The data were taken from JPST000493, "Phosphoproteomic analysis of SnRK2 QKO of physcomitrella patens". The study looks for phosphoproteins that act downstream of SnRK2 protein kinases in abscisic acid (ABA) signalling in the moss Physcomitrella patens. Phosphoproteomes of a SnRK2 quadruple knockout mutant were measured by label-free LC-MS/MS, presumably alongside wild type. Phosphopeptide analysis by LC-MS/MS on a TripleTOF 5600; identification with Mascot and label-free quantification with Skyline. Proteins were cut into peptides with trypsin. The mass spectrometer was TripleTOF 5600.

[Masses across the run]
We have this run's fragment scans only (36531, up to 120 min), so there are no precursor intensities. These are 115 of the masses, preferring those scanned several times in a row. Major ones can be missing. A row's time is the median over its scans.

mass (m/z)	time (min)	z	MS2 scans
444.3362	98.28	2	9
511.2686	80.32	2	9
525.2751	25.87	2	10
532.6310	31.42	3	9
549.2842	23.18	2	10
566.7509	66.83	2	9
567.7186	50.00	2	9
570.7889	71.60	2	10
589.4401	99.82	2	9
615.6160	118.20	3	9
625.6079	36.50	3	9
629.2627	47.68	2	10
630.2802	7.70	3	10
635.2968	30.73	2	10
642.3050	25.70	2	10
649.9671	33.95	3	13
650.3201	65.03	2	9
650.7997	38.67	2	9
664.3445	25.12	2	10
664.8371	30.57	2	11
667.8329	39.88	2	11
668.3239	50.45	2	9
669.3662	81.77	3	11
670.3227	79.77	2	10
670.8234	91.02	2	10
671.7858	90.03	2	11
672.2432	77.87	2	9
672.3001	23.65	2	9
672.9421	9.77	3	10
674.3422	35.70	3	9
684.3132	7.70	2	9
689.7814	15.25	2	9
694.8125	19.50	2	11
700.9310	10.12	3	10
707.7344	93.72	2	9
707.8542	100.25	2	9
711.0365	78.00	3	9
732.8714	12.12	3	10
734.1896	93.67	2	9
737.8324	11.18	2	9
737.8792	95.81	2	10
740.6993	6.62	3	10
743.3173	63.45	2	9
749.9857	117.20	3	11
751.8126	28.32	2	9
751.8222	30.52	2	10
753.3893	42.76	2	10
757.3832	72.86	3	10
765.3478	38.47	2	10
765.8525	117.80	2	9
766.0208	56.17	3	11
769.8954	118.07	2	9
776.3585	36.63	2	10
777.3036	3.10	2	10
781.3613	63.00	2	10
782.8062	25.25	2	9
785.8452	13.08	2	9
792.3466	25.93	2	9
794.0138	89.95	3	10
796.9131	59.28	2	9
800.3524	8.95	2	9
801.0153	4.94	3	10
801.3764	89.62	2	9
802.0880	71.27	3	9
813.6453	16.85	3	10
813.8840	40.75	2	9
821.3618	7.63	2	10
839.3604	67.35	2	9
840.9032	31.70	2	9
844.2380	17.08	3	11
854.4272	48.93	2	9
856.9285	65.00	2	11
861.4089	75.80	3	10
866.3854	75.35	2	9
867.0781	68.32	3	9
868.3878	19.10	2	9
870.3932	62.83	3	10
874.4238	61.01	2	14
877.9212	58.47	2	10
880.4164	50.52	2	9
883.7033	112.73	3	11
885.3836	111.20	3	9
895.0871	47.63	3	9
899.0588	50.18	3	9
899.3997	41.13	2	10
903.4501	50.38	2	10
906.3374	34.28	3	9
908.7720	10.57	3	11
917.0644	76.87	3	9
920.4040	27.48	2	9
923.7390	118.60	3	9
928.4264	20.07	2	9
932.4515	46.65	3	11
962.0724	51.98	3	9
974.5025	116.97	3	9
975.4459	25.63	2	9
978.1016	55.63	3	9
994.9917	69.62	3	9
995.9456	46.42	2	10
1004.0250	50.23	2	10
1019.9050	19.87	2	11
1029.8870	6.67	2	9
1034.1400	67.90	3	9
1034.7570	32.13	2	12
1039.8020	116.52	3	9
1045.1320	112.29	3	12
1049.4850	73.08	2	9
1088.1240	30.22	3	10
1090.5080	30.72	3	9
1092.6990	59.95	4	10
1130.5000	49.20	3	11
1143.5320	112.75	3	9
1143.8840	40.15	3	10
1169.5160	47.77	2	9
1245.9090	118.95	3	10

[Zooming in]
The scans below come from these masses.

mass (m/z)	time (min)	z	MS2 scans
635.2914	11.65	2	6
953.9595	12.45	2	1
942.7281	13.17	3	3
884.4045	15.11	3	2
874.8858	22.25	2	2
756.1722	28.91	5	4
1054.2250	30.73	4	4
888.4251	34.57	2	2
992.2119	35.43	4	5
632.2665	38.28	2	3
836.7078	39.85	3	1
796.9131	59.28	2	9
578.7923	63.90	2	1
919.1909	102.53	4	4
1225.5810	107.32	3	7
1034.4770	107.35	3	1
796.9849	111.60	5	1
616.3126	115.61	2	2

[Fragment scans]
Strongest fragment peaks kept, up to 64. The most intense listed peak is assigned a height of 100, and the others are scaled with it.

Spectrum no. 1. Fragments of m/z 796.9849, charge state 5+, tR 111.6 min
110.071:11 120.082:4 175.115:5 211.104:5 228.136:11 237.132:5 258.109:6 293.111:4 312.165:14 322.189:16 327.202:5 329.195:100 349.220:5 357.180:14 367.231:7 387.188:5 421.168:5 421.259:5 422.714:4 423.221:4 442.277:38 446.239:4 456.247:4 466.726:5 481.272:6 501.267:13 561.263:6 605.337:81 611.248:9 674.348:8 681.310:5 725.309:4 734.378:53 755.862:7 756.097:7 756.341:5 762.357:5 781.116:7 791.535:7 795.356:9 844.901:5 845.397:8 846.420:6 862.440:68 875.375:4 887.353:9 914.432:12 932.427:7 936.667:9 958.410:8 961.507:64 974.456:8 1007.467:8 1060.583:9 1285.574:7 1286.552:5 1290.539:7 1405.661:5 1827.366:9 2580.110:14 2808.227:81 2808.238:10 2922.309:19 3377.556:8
Marked peaks: 329.195 y3 +PGR | 442.277 y4 +I | 605.337 y5 +Y | 734.378 y6 +E | 862.440 y7 +Q | 961.507 y8 +V | 1060.583 y9 +V | 322.189 b3 +IAH | 421.259 b4 +V | 795.356 b8 | 932.427 b9 +H | 762.357 b15 2+ | 2580.110 b26 | 1290.539 b26 2+ | 2808.227 b28 +ID | 974.456 b29 3+ +I | 1007.467 b30 3+ +V | 312.165 y3-NH3 | 422.714 y7-H2O 2+ | 228.136 int. VQ | 258.109 int. QE | 327.202 int. VVQ | 357.180 int. VQE | 456.247 int. VVQE | 110.071 H immonium | 120.082 F immonium
Best hit: IAHVDGSDHVNGSAYGNGVAHFDGSDIDIVVQEYIPGR
Estimated confidence: 90%

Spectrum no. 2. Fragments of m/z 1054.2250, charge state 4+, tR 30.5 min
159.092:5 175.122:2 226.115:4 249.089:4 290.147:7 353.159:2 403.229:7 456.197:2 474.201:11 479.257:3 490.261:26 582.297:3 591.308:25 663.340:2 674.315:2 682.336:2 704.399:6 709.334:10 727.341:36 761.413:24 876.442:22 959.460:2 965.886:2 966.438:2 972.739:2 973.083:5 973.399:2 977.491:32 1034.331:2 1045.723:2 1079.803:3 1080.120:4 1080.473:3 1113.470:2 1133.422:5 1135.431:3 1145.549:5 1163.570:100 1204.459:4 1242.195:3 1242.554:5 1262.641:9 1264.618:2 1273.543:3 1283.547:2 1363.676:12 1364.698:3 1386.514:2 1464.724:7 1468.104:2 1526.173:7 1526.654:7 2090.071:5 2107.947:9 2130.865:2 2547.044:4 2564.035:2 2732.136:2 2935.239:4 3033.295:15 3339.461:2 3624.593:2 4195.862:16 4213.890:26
Marked peaks: 175.122 y1 +R | 290.147 y2 +D | 403.229 y3 +L | 490.261 y4 +S | 591.308 y5 +T | 704.399 y6 +L | 761.413 y7 +G | 876.442 y8 +D | 977.491 y9 +T | 1163.570 y10 +W | 582.297 y10 2+ | 1262.641 y11 +V | 1363.676 y12 +T | 682.336 y12 2+ | 1464.724 y13 +T | 249.089 b2 +M[+15.9949]T | 474.201 b4 +PQ | 727.341 b7 +PGV | 2130.865 b19 | 2564.035 b24 | 1145.549 y10-H2O | 456.197 b4-H2O | 709.334 b7-H2O | 2547.044 b24-NH3 | 2732.136 b25-H2O | 2935.239 b27-NH3 | 3033.295 b28-H2O | 479.257 int. PQPGV | 159.092 W immonium
Best hit: M[+15.9949]TPQPGVPAEEC[+305.0682]GAAVAAESSTGTWTTVWTDGLTSLDR
Estimated confidence: 35%
Could also be: something unlisted, probability 65%

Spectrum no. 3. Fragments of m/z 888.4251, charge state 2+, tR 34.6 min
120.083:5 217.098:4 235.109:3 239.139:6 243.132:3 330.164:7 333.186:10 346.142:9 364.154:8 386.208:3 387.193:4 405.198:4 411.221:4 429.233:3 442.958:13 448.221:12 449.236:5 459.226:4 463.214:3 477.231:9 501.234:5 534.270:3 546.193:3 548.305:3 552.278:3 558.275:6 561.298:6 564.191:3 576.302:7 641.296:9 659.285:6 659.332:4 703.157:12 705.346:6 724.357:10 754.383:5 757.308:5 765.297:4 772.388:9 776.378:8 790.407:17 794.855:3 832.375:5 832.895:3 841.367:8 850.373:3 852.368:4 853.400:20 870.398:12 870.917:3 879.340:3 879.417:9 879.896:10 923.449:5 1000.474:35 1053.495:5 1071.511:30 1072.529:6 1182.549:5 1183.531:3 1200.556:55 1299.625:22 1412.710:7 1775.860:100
Marked peaks: 333.186 y3 +TGR | 448.221 y4 +D | 561.298 y5 +L | 724.357 y6 +Y | 853.400 y7 +E | 1000.474 y8 +F | 1071.511 y9 +A | 1200.556 y10 +E | 1299.625 y11 +V | 1412.710 y12 +L | 235.109 b2 +FS | 364.154 b3 +E | 477.231 b4 +L | 576.302 b5 +V | 705.346 b6 +E | 776.378 b7 +A | 923.449 b8 +F | 1053.495 y9-H2O | 1182.549 y10-H2O | 1183.531 y10-NH3 | 217.098 b2-H2O | 346.142 b3-H2O | 459.226 b4-H2O | 449.236 a4 | 548.305 a5 | 879.417 precursor-H2O 2+ | 1775.860 precursor | 243.132 int. EL | 330.164 int. SEL | 429.233 int. SELV | 120.083 F immonium
Best hit: FSELVEAFEYLDTGR
Estimated confidence: 99%

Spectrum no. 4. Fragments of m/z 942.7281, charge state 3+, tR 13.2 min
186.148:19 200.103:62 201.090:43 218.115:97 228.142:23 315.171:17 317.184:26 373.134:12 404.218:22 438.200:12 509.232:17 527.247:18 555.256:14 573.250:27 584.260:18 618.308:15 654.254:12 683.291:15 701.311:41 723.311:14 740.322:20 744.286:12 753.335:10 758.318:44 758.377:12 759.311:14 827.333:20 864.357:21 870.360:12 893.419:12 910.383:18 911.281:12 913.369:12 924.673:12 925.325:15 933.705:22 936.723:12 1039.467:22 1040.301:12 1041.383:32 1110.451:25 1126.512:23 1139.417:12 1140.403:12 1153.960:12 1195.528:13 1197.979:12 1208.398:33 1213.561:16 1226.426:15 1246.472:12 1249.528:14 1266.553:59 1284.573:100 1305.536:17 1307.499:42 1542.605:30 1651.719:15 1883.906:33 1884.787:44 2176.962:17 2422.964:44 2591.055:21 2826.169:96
Marked peaks: 218.115 y2 +QA | 317.184 y3 +V | 404.218 y4 +S | 618.308 y6 +DV | 1542.605 y14 | 573.250 b5 | 701.311 b6 +Q | 758.318 b7 +G | 1039.467 b10 +PPS | 1126.512 b11 +S | 1284.573 b13 +SA | 2422.964 b23 | 200.103 y2-H2O | 201.090 y2-NH3 | 683.291 b6-H2O | 740.322 b7-H2O | 1195.528 b12-H2O | 1266.553 b13-H2O | 2591.055 b25-H2O | 936.723 precursor-H2O 3+ | 2826.169 precursor | 373.134 int. EDQ | 527.247 int. PPSSSA
Best hit: TVEDQQGPPSSSAPEAS[+79.9663]PM[+15.9949]SEDVSVQA
Estimated confidence: 80%
Could also be: TVEDQQGPPSSSAPEASPM[+15.9949]S[+79.9663]EDVSVQA, probability 10%

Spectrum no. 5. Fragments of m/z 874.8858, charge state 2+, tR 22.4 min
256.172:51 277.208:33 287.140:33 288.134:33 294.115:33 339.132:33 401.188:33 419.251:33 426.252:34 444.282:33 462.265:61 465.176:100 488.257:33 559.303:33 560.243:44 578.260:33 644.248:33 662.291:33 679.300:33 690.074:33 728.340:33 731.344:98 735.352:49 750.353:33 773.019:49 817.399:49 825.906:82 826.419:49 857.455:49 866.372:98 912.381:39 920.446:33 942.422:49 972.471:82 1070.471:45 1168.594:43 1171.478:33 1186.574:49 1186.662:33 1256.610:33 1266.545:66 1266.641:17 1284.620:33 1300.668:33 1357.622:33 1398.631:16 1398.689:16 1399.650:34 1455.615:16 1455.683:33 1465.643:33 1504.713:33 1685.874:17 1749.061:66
Marked peaks: 294.115 y2 +M[+15.9949]Q | 465.176 y4 +NG | 578.260 y5 +L | 679.300 y6 +T | 920.446 y8 +IQ | 256.172 b2 +RV | 942.422 b8 | 1070.471 b9 +Q | 1284.620 b11 +TL | 1398.631 b12 +N | 1455.683 b13 +G | 728.340 b13 2+ | 662.291 y6-NH3 | 1266.545 y12-CH4SO | 488.257 b4-H3PO4 | 559.303 b5-H3PO4 | 731.344 b7-H3PO4 | 972.471 b9-H3PO4 | 1300.668 b12-H3PO4 | 1504.713 b14-H3PO4 | 1256.610 a11 | 825.906 precursor-H3PO4 2+ | 866.372 precursor-NH3 2+
Best hit: RVYS[+79.9663]AGDIQTLNGM[+15.9949]Q
Estimated confidence: 99%

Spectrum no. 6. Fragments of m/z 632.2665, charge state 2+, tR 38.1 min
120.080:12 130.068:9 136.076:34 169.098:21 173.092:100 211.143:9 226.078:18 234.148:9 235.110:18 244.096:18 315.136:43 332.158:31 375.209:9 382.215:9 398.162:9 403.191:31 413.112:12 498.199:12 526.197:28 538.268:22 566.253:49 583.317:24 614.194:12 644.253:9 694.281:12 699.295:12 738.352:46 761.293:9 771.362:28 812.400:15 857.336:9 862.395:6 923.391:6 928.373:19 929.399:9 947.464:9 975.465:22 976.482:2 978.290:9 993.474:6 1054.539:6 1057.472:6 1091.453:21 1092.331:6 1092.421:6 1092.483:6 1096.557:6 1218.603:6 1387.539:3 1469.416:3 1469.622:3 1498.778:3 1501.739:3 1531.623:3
Marked peaks: 173.092 y2 +PG | 738.352 y7 | 413.112 b4 | 526.197 b5 +I | 694.281 b7 +PA | 857.336 b8 +Y | 928.373 b9 +A | 1091.453 b10 +Y | 244.096 b3-H3PO4 | 315.136 b4-H3PO4 | 993.474 b10-H3PO4 | 498.199 a5 | 169.098 int. PA | 211.143 int. IP | 235.110 int. AY | 136.076 Y immonium
Best hit: SSS[+79.9663]AIPAYAYPG
Estimated confidence: 45%
Could also be: S[+79.9663]SSAIPAYAYPG, probability 35%; SS[+79.9663]SAIPAYAYPG, probability 15%

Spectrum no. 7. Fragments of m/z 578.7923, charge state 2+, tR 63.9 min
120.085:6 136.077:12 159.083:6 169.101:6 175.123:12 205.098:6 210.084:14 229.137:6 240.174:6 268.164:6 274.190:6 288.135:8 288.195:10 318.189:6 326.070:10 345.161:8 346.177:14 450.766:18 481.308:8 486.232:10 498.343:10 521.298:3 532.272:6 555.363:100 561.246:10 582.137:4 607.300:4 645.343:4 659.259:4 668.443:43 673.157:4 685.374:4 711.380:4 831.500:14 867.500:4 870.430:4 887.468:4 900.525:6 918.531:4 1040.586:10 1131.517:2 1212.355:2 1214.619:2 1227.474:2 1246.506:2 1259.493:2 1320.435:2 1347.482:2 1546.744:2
Marked peaks: 288.195 y2 +IR | 498.343 y4 +PL | 555.363 y5 +G | 668.443 y6 +L | 831.500 y7 +Y | 918.531 y8 +S | 326.070 b3 +GT[+79.9663]S | 481.308 y4-NH3 | 900.525 y8-H2O | 450.766 y8-H2O 2+ | 268.164 int. LGP | 136.077 Y immonium
Best hit: GT[+79.9663]SYLGPLIR
Estimated confidence: 50%
Could also be: GTS[+79.9663]YLGPLIR, probability 50%

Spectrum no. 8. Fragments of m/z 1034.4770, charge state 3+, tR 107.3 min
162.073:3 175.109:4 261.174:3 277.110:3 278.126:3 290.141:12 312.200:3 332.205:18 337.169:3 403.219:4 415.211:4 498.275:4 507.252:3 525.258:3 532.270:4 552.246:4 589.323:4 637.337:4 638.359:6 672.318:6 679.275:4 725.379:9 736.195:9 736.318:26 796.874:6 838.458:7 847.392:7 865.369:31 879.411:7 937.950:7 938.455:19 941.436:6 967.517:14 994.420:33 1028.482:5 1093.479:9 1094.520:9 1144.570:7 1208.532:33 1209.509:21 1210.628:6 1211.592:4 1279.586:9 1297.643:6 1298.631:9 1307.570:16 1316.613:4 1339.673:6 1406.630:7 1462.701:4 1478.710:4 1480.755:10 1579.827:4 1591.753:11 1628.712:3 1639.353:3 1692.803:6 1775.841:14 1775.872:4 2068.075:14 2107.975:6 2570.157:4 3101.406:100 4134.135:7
Marked peaks: 290.141 y2 +DR | 532.270 y4 +EI | 736.318 y6 +GM[+15.9949] | 865.369 y7 +E | 994.420 y8 +E | 1093.479 y9 +V | 1208.532 y10 +D | 1307.570 y11 +V | 525.258 b6 | 638.359 b7 +L | 725.379 b8 +S | 838.458 b9 +I | 967.517 b10 +E | 1462.701 b15 | 1591.753 b16 +E | 1692.803 b17 +T | 1279.586 y23-H2O 2+ | 507.252 b6-H2O | 1297.643 b14-H2O | 1775.841 b18-H2O | 1028.482 precursor-NH3 3+
Best hit: VGPDGVLSIESSSSFETTVDVEEGM[+15.9949]EIDR at M+1
Estimated confidence: 99%

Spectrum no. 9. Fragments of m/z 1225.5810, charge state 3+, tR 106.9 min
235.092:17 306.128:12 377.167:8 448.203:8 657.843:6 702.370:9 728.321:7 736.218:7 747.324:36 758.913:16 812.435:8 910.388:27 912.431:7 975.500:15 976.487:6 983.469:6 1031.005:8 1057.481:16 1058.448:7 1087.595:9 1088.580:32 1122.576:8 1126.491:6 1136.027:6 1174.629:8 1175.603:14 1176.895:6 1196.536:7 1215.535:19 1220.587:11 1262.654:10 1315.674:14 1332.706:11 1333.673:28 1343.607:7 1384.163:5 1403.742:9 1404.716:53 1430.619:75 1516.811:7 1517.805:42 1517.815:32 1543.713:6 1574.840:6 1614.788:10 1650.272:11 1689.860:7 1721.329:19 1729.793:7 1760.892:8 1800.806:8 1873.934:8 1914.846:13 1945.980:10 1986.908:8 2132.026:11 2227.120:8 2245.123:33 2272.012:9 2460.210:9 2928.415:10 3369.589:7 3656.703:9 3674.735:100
Marked peaks: 235.092 y2 +SE | 306.128 y3 +A | 377.167 y4 +A | 448.203 y5 +A | 747.324 y9 | 910.388 y10 +Y | 1215.535 y13 +GTF | 1343.607 y14 +Q | 1430.619 y15 +S | 1543.713 y16 +I | 1729.793 y18 +DA | 1800.806 y19 +A | 1914.846 y20 +N | 812.435 b7 | 975.500 b8 +Y | 1088.580 b9 +L | 1175.603 b10 +S | 1262.654 b11 +S | 1333.673 b12 +A | 1404.716 b13 +A | 1517.805 b14 +L | 1574.840 b15 +G | 1689.860 b16 +D | 1760.892 b17 +A | 1945.980 b19 +NA | 1031.005 b20 2+ +D | 2132.026 b21 +A | 2245.123 b22 +I | 2460.210 b24 +SQ | 2928.415 b28 | 3369.589 b34 | 1315.674 b12-H2O | 2227.120 b22-H2O | 3674.735 precursor
Best hit: RVQLADQ[+0.9840]YLSSAALGDANADAISQGTFYGGGQAAASE
Estimated confidence: 50%
Could also be: RVQ[+0.9840]LADQYLSSAALGDANADAISQGTFYGGGQAAASE, probability 45%

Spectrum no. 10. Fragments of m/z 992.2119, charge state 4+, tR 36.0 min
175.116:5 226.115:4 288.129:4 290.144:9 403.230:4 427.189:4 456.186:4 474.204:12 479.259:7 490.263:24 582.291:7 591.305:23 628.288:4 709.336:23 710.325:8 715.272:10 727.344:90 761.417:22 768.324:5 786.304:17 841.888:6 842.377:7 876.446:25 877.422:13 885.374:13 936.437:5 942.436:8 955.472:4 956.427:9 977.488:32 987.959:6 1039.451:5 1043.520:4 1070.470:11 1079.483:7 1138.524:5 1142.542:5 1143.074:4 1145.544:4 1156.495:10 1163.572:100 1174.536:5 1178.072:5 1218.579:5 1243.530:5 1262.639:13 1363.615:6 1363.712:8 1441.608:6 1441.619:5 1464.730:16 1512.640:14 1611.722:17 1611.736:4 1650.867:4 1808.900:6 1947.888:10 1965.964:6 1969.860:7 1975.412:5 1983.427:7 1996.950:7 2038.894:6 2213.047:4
Marked peaks: 175.116 y1 +R | 290.144 y2 +D | 403.230 y3 +L | 490.263 y4 +S | 591.305 y5 +T | 761.417 y7 +GL | 876.446 y8 +D | 977.488 y9 +T | 1163.572 y10 +W | 582.291 y10 2+ | 1262.639 y11 +V | 1363.712 y12 +T | 1464.730 y13 +T | 1808.900 y16 +GTW | 955.472 y17 2+ +T | 1996.950 y18 +S | 2213.047 y20 +ES | 1142.542 y21 2+ +A | 1178.072 y22 2+ +A | 474.204 b4 | 628.288 b6 +PG | 727.344 b7 +V | 1441.608 b14 | 1512.640 b15 +A | 1611.722 b16 +V | 1969.860 b20 | 1145.544 y10-H2O | 1218.579 y23-H2O 2+ | 1611.736 y31-NH3 2+ | 456.186 b4-H2O | 709.336 b7-H2O | 710.325 b7-NH3 | 877.422 b9-H2O | 2038.894 b21-H2O | 987.959 precursor-NH3 4+ | 1983.427 precursor 2+ | 479.259 int. PQPGV
Best hit: M[+15.9949]TPQPGVPAEEC[+57.0215]GAAVAAESSTGTWTTVWTDGLTSLDR
Estimated confidence: 99%

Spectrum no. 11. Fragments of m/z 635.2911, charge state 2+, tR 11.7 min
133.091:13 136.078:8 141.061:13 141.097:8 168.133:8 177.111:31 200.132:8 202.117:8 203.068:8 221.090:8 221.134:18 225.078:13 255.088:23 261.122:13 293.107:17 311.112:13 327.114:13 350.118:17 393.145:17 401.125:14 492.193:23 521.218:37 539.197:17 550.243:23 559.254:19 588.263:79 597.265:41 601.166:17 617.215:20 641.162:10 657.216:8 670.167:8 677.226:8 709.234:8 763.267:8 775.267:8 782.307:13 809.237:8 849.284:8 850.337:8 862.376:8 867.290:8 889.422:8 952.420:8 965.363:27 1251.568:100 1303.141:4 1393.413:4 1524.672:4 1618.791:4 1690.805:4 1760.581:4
Marked peaks: none made
Best hit: none found

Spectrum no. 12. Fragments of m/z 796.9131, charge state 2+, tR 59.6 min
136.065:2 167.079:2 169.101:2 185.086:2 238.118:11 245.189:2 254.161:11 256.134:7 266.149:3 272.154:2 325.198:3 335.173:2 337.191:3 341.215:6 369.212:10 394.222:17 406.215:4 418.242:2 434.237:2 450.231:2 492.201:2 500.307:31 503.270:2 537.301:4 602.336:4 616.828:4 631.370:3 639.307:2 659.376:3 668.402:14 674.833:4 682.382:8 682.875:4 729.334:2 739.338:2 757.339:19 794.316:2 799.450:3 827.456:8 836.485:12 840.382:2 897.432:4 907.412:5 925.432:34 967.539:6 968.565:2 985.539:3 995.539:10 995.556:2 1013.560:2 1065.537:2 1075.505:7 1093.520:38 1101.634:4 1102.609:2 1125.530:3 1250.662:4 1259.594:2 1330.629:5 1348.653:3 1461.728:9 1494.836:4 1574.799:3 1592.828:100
Marked peaks: 245.189 y2 +LL | 500.307 y5 +PSA | 668.402 y7 +PA | 836.485 y9 +PA | 1101.634 y12 +PPA | 254.161 b2 +RP | 325.198 b3 +A | 492.201 b4 +S[+79.9663] | 757.339 b7 +PPA | 925.432 b9 +PA | 1093.520 b11 +PA | 639.307 b13 2+ +PS | 1348.653 b14 +A | 674.833 b14 2+ | 1461.728 b15 +L | 394.222 b4-H3PO4 | 739.338 b7-H2O | 827.456 b9-H3PO4 | 907.412 b9-H2O | 995.539 b11-H3PO4 | 1075.505 b11-H2O | 1259.594 b13-H2O | 1250.662 b14-H3PO4 | 1330.629 b14-H2O | 682.382 b15-H3PO4 2+ | 897.432 a9 | 1592.828 precursor | 266.149 int. PPA | 369.212 int. PSAL | 537.301 int. PAPSAL
Best hit: RPAS[+79.9663]PPAPAPAPSALL
Estimated confidence: 99%

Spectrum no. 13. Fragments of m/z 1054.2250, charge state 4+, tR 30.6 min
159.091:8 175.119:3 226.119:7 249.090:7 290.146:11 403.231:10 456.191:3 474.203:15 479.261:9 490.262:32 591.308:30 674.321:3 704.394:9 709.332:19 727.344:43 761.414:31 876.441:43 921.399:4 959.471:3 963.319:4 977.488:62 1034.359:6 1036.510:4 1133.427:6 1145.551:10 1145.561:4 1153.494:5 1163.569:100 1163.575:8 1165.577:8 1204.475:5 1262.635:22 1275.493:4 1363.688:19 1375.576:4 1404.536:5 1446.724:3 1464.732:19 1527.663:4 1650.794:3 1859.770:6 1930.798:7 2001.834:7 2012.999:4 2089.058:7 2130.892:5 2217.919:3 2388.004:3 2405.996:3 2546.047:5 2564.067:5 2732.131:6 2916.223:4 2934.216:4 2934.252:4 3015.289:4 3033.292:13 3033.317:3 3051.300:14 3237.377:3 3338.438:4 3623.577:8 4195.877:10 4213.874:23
Relative to scan 10, the neutral mass is about 248.05 Da heavier. Shared peaks include scan 10's y5, y7, y8, y9, y10, y11, y12 and y13. Shifted by that mass: that scan's b16 to 1859.770, b20 to 2217.919.
Marked peaks: 175.119 y1 +R | 290.146 y2 +D | 403.231 y3 +L | 490.262 y4 +S | 591.308 y5 +T | 704.394 y6 +L | 761.414 y7 +G | 876.441 y8 +D | 977.488 y9 +T | 1163.569 y10 +W | 1262.635 y11 +V | 1363.688 y12 +T | 1464.732 y13 +T | 249.090 b2 +M[+15.9949]T | 474.203 b4 +PQ | 727.344 b7 +PGV | 1859.770 b16 | 1930.798 b17 +A | 2001.834 b18 +A | 2130.892 b19 +E | 2217.919 b20 +S | 2405.996 b22 +ST | 2564.067 b24 +GT | 3051.300 b28 | 3237.377 b29 +W | 3338.438 b30 +T | 3623.577 b33 +DGL | 959.471 y9-H2O | 1145.561 y10-H2O | 1446.724 y13-H2O | 456.191 b4-H2O | 709.332 b7-H2O | 2546.047 b24-H2O | 2732.131 b25-H2O | 2934.216 b27-H2O | 3033.292 b28-H2O | 4213.874 precursor | 226.119 int. PQ | 479.261 int. PQPGV | 159.091 W immonium
Best hit: M[+15.9949]TPQPGVPAEEC[+305.0682]GAAVAAESSTGTWTTVWTDGLTSLDR
Estimated confidence: 75%
Could also be: something unlisted, probability 25%

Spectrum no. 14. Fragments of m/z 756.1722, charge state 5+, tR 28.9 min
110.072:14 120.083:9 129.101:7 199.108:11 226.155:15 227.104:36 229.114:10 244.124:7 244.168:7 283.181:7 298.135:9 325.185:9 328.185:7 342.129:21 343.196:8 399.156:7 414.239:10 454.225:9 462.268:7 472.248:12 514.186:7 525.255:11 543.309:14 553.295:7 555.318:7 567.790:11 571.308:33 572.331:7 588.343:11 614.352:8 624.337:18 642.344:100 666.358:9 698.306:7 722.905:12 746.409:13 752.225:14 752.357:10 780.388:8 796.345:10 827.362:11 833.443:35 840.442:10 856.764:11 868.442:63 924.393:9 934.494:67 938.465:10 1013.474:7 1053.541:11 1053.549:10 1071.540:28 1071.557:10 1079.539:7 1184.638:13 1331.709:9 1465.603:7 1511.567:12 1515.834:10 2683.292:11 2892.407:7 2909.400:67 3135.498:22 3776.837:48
Marked peaks: 244.168 y2 +PK | 588.343 y5 +TSR | 746.409 y7 +GT | 833.443 y8 +S | 934.494 y9 +T | 1071.557 y10 +H | 1184.638 y11 +L | 1331.709 y12 +F | 666.358 y12 2+ | 722.905 y13 2+ +L | 1515.834 y14 +A | 1079.539 y20 2+ | 856.764 y25 3+ | 2683.292 y26 +D | 2909.400 y28 +PE | 1013.474 y29 3+ +E | 3135.498 y30 +P | 343.196 b3 +DKV | 472.248 b4 +E | 571.308 b5 +V | 642.344 b6 +A | 868.442 b8 +PE | 129.101 y1-H2O | 226.155 y2-H2O | 1053.541 y10-H2O | 2892.407 y28-NH3 | 227.104 b2-NH3 | 325.185 b3-H2O | 454.225 b4-H2O | 553.295 b5-H2O | 624.337 b6-H2O | 614.352 a6 | 840.442 a8 | 3776.837 precursor | 328.185 int. VEV | 342.129 int. PED | 110.072 H immonium | 120.083 F immonium
Best hit: DKVEVAPEPEDGAGPKPDEGDEALFLHTSGTTSRPK
Estimated confidence: 99%

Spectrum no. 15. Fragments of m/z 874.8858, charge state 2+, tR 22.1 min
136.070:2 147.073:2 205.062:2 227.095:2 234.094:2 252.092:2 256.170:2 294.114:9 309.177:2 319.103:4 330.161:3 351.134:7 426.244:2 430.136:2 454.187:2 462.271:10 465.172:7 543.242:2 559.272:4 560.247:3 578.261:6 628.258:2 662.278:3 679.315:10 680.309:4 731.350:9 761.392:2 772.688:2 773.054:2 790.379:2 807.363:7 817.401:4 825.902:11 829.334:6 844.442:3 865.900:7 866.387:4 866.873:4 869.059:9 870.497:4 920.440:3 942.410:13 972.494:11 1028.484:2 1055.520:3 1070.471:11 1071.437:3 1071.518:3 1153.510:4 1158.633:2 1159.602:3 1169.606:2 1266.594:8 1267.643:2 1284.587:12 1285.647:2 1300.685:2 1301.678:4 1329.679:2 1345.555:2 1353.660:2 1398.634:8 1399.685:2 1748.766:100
The same precursor as scan 5 and at about the same time. Shared peaks include that scan's b8, b9, b12, y2, y4, y5, y6 and y8.
Marked peaks: 294.114 y2 +M[+15.9949]Q | 351.134 y3 +G | 465.172 y4 +N | 578.261 y5 +L | 679.315 y6 +T | 807.363 y7 +Q | 920.440 y8 +I | 829.334 b7 | 942.410 b8 +I | 1070.471 b9 +Q | 1284.587 b11 +TL | 1398.634 b12 +N | 662.278 y6-NH3 | 731.350 b7-H3PO4 | 844.442 b8-H3PO4 | 972.494 b9-H3PO4 | 1153.510 b10-H2O | 1266.594 b11-H2O | 1300.685 b12-H3PO4 | 825.902 precursor-H3PO4 2+ | 866.387 precursor-NH3 2+ | 1748.766 precursor | 430.136 int. VYS[+79.9663]
Best hit: RVYS[+79.9663]AGDIQTLNGM[+15.9949]Q
Estimated confidence: 98%

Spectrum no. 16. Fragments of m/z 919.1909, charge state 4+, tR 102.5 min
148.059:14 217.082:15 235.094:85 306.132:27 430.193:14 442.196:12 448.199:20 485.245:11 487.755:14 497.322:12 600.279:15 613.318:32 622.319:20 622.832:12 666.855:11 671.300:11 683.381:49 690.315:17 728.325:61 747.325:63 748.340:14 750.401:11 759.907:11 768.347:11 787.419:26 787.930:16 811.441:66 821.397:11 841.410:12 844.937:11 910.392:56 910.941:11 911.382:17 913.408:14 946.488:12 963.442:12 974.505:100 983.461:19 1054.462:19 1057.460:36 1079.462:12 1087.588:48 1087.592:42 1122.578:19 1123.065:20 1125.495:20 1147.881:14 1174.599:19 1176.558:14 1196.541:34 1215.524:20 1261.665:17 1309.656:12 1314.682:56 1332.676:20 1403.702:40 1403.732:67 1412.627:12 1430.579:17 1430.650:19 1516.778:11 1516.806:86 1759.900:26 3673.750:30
Marked peaks: 148.059 y1 +E | 235.094 y2 +S | 306.132 y3 +A | 448.199 y5 +AA | 690.315 y8 +GGQ | 747.325 y9 +G | 910.392 y10 +Y | 1057.460 y11 +F | 1215.524 y13 +GT | 497.322 b4 | 683.381 b6 +AD | 811.441 b7 +Q | 974.505 b8 +Y | 487.755 b8 2+ | 1087.588 b9 +L | 1174.599 b10 +S | 1261.665 b11 +S | 1332.676 b12 +A | 666.855 b12 2+ | 1403.732 b13 +A | 1516.806 b14 +L | 787.419 b15 2+ +G | 844.937 b16 2+ +D | 1759.900 b17 +A | 1122.578 b22 2+ | 217.082 y2-H2O | 430.193 y5-H2O | 1412.627 y15-H2O | 622.319 b11-H2O 2+ | 1314.682 b12-H2O | 750.401 b14-NH3 2+ | 3673.750 precursor
Best hit: RVQLADQYLSSAALGDANADAISQGTFYGGGQAAASE
Estimated confidence: 99%

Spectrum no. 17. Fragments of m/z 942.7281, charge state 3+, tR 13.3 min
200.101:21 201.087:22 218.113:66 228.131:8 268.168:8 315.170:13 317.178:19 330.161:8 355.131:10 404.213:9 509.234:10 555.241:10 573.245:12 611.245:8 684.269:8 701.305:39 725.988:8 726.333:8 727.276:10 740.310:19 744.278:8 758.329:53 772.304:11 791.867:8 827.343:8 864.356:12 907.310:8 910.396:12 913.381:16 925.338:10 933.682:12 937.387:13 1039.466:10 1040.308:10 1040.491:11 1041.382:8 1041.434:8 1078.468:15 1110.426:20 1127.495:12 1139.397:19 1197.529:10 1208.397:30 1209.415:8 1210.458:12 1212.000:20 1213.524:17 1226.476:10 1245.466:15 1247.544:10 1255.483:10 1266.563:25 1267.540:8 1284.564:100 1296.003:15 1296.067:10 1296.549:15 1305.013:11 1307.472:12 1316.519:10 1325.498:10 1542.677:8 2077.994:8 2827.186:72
Marked peaks: 218.113 y2 +QA | 317.178 y3 +V | 404.213 y4 +S | 1078.468 y10 | 1245.466 y11 +S[+79.9663] | 1316.519 y12 +A | 330.161 b3 +TVE | 573.245 b5 +DQ | 701.305 b6 +Q | 758.329 b7 +G | 1039.466 b10 +PPS | 1213.524 b12 +SS | 1284.564 b13 +A | 200.101 y2-H2O | 201.087 y2-NH3 | 555.241 b5-H2O | 740.310 b7-H2O | 1266.563 b13-H2O | 1267.540 b13-NH3 | 228.131 int. VQ
Best hit: TVEDQQGPPSSSAPEAS[+79.9663]PM[+15.9949]SEDVSVQA
Estimated confidence: 98%

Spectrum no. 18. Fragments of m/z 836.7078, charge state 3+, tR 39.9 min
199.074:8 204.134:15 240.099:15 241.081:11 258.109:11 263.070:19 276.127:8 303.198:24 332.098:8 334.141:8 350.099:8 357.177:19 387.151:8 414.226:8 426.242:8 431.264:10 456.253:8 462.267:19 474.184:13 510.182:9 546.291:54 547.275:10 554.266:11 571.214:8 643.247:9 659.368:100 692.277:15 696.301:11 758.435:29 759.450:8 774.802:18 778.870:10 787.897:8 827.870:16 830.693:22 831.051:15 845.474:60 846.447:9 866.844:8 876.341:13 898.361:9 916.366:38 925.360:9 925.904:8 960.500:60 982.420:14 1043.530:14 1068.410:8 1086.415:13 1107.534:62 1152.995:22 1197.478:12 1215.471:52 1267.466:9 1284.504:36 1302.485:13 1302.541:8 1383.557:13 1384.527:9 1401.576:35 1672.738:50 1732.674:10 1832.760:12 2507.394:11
Marked peaks: 204.134 y2 +GK | 303.198 y3 +V | 431.264 y4 +Q | 546.291 y5 +D | 659.368 y6 +I | 758.435 y7 +V | 845.474 y8 +S | 960.500 y9 +D | 1107.534 y10 +M[+15.9949] | 554.266 y10 2+ | 387.151 b3 +[+42.0106]-SEQ | 474.184 b4 +S | 1086.415 b10 | 1215.471 b11 +E | 1302.485 b12 +S | 1401.576 b13 +V | 774.802 b14 2+ +M[+15.9949] | 925.360 b17 2+ +DSV | 1152.995 b21 2+ | 1043.530 y10-CH4SO | 241.081 b2-H2O | 1068.410 b10-H2O | 1197.478 b11-H2O | 1284.504 b12-H2O | 643.247 b12-NH3 2+ | 1383.557 b13-H2O | 1384.527 b13-NH3 | 692.277 b13-H2O 2+ | 1732.674 b16-H2O | 866.844 b16-H2O 2+ | 916.366 b17-H2O 2+ | 830.693 precursor-H2O 3+ | 240.099 int. EQ-H2O | 258.109 int. EQ | 263.070 int. M[+15.9949]D | 334.141 int. SVM[+15.9949] | 350.099 int. M[+15.9949]DS | 357.177 int. IDQ
Best hit: [+42.0106]-SEQSDVSHSSESVM[+15.9949]DSVIDQVGK
Estimated confidence: 98%

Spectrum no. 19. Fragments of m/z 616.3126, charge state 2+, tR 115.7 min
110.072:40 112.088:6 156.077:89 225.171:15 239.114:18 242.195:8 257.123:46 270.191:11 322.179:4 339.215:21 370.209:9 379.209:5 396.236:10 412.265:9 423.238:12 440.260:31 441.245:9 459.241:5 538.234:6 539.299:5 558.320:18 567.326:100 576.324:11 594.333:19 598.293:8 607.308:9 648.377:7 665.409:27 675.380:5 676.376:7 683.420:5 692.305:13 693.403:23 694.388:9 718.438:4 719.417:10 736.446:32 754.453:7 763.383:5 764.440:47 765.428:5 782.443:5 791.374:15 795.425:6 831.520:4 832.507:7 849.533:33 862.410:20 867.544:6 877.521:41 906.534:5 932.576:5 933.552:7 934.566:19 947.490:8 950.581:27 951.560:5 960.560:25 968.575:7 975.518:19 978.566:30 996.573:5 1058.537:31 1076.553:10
Marked peaks: 156.077 y1 +H | 257.123 y2 +T | 370.209 y3 +L | 441.245 y4 +A | 694.388 y7 +PGV | 795.425 y8 +T | 270.191 b2 +RL | 538.234 b4 +S[+79.9663]T | 692.305 b6 +PG | 791.374 b7 +V | 862.410 b8 +A | 975.518 b9 +L | 1076.553 b10 +T | 239.114 y2-H2O | 423.238 y4-H2O | 676.376 y7-H2O | 339.215 b3-H3PO4 | 440.260 b4-H3PO4 | 594.333 b6-H3PO4 | 693.403 b7-H3PO4 | 764.440 b8-H3PO4 | 877.521 b9-H3PO4 | 978.566 b10-H3PO4 | 1058.537 b10-H2O | 242.195 a2 | 763.383 a7 | 567.326 precursor-H3PO4 2+ | 607.308 precursor-H2O 2+ | 110.072 H immonium
Best hit: RLS[+79.9663]TPGVALTH
Estimated confidence: 85%
Could also be: RLST[+79.9663]PGVALTH, probability 15%

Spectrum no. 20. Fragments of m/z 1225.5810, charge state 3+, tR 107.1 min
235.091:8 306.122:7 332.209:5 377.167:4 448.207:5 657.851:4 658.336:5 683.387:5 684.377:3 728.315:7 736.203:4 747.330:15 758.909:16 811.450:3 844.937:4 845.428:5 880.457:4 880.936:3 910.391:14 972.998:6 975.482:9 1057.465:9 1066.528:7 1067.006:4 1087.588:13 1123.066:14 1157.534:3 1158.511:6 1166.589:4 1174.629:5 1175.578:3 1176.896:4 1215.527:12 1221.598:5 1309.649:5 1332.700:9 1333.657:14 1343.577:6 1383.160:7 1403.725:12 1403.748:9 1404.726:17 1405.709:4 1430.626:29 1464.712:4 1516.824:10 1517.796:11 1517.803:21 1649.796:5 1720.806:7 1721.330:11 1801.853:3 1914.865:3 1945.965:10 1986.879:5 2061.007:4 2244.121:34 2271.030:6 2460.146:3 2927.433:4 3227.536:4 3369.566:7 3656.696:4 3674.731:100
Relative to scan 16, the neutral mass is about 0.99 Da heavier. Recurring here: that scan's b14, b16 2+, y2, y5, y9, y10, y11 and y13. Moved by the same mass, divided by the ion's charge: scan 16's b22 2+ to 1123.066.
Marked peaks: 235.091 y2 +SE | 377.167 y4 +AA | 448.207 y5 +A | 747.330 y9 | 910.391 y10 +Y | 1057.465 y11 +F | 1158.511 y12 +T | 1215.527 y13 +G | 1343.577 y14 +Q | 1430.626 y15 +S | 1986.879 y21 | 683.387 b6 | 811.450 b7 +Q | 1087.588 b9 +YL | 1174.629 b10 +S | 1332.700 b12 +SA | 1403.725 b13 +A | 1516.824 b14 +L | 758.909 b14 2+ | 844.937 b16 2+ +GD | 880.457 b17 2+ +A | 1945.965 b19 +N[+0.9840]A | 2061.007 b20 +D | 1066.528 b21 2+ +A | 1123.066 b22 2+ +I | 1166.589 b23 2+ +S | 1309.649 b26 2+ +QGT | 1383.160 b27 2+ +F | 1464.712 b28 2+ +Y | 3227.536 b32 | 1649.796 b33 2+ +A | 3369.566 b34 +A | 1720.806 b35 2+ +A | 657.851 b12-H2O 2+ | 658.336 b12-NH3 2+ | 1221.598 b24-H2O 2+ | 3674.731 precursor | 1404.726 b13 isotope
Best hit: RVQLADQYLSSAALGDAN[+0.9840]ADAISQGTFYGGGQAAASE
Estimated confidence: 90%

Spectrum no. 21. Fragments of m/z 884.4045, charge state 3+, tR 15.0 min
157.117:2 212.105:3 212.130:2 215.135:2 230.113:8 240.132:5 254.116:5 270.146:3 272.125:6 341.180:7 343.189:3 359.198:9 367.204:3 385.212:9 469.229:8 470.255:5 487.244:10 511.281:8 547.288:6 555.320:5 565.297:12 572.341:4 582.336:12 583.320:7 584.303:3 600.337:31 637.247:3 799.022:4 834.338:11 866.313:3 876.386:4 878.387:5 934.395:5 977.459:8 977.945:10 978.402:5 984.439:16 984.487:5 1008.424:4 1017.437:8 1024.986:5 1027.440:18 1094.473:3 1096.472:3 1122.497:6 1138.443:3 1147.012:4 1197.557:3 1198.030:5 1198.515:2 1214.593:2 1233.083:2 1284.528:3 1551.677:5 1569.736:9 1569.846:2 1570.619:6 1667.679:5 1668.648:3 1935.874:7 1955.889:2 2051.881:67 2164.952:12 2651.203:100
Marked peaks: 984.439 y9 | 1570.619 y15 | 1667.679 y16 +P | 834.338 y16 2+ | 934.395 y18 2+ +SL | 2051.881 y20 +PS | 2164.952 y21 +I | 1147.012 y22 2+ +Q | 359.198 b4 | 600.337 b6 +QI | 977.459 y20-H3PO4 2+ | 1017.437 y20-H2O 2+ | 240.132 b3-H2O | 341.180 b4-H2O | 572.341 a6 | 2651.203 precursor | 212.105 int. PN | 230.113 int. TQ | 254.116 int. PSS-H2O | 272.125 int. PSS | 385.212 int. IPSS
Best hit: ASVTQIPSSLPTSGSSS[+79.9663]PNSGHETSR
Estimated confidence: 60%
Could also be: ASVTQIPSSLPTSGSS[+79.9663]SPNSGHETSR, probability 10%; ASVTQIPSSLPTSGS[+79.9663]SSPNSGHETSR, probability 10%; ASVTQIPSSLPTS[+79.9663]GSSSPNSGHETSR, probability 5%; something unlisted, probability 15%

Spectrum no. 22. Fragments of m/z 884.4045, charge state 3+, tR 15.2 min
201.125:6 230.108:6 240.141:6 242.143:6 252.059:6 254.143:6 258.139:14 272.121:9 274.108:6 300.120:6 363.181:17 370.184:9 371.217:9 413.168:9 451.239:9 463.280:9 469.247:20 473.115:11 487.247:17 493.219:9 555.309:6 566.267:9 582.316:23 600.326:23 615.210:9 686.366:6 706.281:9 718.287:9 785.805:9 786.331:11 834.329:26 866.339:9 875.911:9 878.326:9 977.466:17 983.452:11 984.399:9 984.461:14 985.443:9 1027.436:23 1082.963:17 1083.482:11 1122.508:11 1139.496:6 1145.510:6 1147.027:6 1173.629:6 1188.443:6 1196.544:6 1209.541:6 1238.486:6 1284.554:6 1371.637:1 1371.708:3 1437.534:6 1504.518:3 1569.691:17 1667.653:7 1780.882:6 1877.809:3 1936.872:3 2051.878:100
Marked peaks: 984.461 y9 | 1238.486 y11 +SS[+79.9663] | 785.805 y15 2+ | 1667.653 y16 +P | 834.329 y16 2+ | 2051.878 y20 | 1082.963 y21 2+ +I | 1147.027 y22 2+ +Q | 258.139 b3 +ASV | 487.247 b5 +TQ | 600.326 b6 +I | 1284.554 y13-H3PO4 | 1569.691 y16-H3PO4 | 977.466 y20-H3PO4 2+ | 469.247 b5-H2O | 582.316 b6-H2O | 1780.882 b19-H3PO4 | 272.121 int. PSS
Best hit: ASVTQIPSSLPTSGSSS[+79.9663]PNSGHETSR
Estimated confidence: 30%
Could also be: ASVTQIPSSLPTSGSSSPNSGHETS[+79.9663]R, probability 25%; ASVTQIPSSLPTSGSSSPNS[+79.9663]GHETSR, probability 15%; ASVTQIPSSLPTSGSSSPNSGHET[+79.9663]SR, probability 15%; something unlisted, probability 15%

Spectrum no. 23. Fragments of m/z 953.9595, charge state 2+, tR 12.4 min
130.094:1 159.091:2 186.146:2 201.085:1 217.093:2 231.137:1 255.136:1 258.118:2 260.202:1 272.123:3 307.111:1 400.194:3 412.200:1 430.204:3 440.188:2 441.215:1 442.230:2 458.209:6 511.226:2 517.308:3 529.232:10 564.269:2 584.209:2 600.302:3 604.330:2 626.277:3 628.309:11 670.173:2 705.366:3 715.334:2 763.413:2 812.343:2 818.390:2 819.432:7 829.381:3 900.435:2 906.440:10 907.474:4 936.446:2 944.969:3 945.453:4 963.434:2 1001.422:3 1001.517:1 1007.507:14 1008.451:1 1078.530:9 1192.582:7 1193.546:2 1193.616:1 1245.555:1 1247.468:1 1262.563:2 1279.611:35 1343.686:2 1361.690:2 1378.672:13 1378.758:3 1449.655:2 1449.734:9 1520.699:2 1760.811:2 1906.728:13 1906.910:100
Marked peaks: 260.202 y2 +IK | 604.330 y5 +SEQ | 705.366 y6 +T | 819.432 y8 +GG | 906.440 y9 +S | 1007.507 y10 +T | 1078.530 y11 +A | 1192.582 y12 +N | 1279.611 y13 +S | 1378.672 y14 +V | 1449.734 y15 +A | 818.390 y16 2+ +W | 201.085 b2 +EA | 272.123 b3 +A | 458.209 b4 +W | 529.232 b5 +A | 628.309 b6 +V | 715.334 b7 +S | 829.381 b8 +N | 900.435 b9 +A | 1760.811 b18 | 1262.563 y13-NH3 | 440.188 b4-H2O | 511.226 b5-H2O | 812.343 b8-NH3 | 944.969 precursor-H2O 2+ | 945.453 precursor-NH3 2+ | 1906.910 precursor | 159.091 W immonium
Best hit: EAAWAVSNATSGGTSEQIK
Estimated confidence: 99%

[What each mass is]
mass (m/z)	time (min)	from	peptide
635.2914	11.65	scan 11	unknown
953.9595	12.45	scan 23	EAAWAVSNATSGGTSEQIK
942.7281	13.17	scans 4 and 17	TVEDQQGPPSSSAPEAS[+79.9663]PM[+15.9949]SEDVSVQA
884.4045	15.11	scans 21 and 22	ASVTQIPSSLPTSGSSS[+79.9663]PNSGHETSR (site uncertain)
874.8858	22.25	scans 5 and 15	RVYS[+79.9663]AGDIQTLNGM[+15.9949]Q
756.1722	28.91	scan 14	DKVEVAPEPEDGAGPKPDEGDEALFLHTSGTTSRPK
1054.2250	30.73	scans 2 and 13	M[+15.9949]TPQPGVPAEEC[+305.0682]GAAVAAESSTGTWTTVWTDGLTSLDR (uncertain)
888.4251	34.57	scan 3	FSELVEAFEYLDTGR
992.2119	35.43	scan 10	M[+15.9949]TPQPGVPAEEC[+57.0215]GAAVAAESSTGTWTTVWTDGLTSLDR
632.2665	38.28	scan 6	SSS[+79.9663]AIPAYAYPG (site uncertain)
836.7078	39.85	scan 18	[+42.0106]-SEQSDVSHSSESVM[+15.9949]DSVIDQVGK
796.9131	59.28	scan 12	RPAS[+79.9663]PPAPAPAPSALL
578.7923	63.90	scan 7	GT[+79.9663]SYLGPLIR (site uncertain)
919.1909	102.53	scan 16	RVQLADQYLSSAALGDANADAISQGTFYGGGQAAASE
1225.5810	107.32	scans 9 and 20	RVQLADQYLSSAALGDAN[+0.9840]ADAISQGTFYGGGQAAASE
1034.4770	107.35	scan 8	VGPDGVLSIESSSSFETTVDVEEGM[+15.9949]EIDR at M+1
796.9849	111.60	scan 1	IAHVDGSDHVNGSAYGNGVAHFDGSDIDIVVQEYIPGR
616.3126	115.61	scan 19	RLS[+79.9663]TPGVALTH (site uncertain)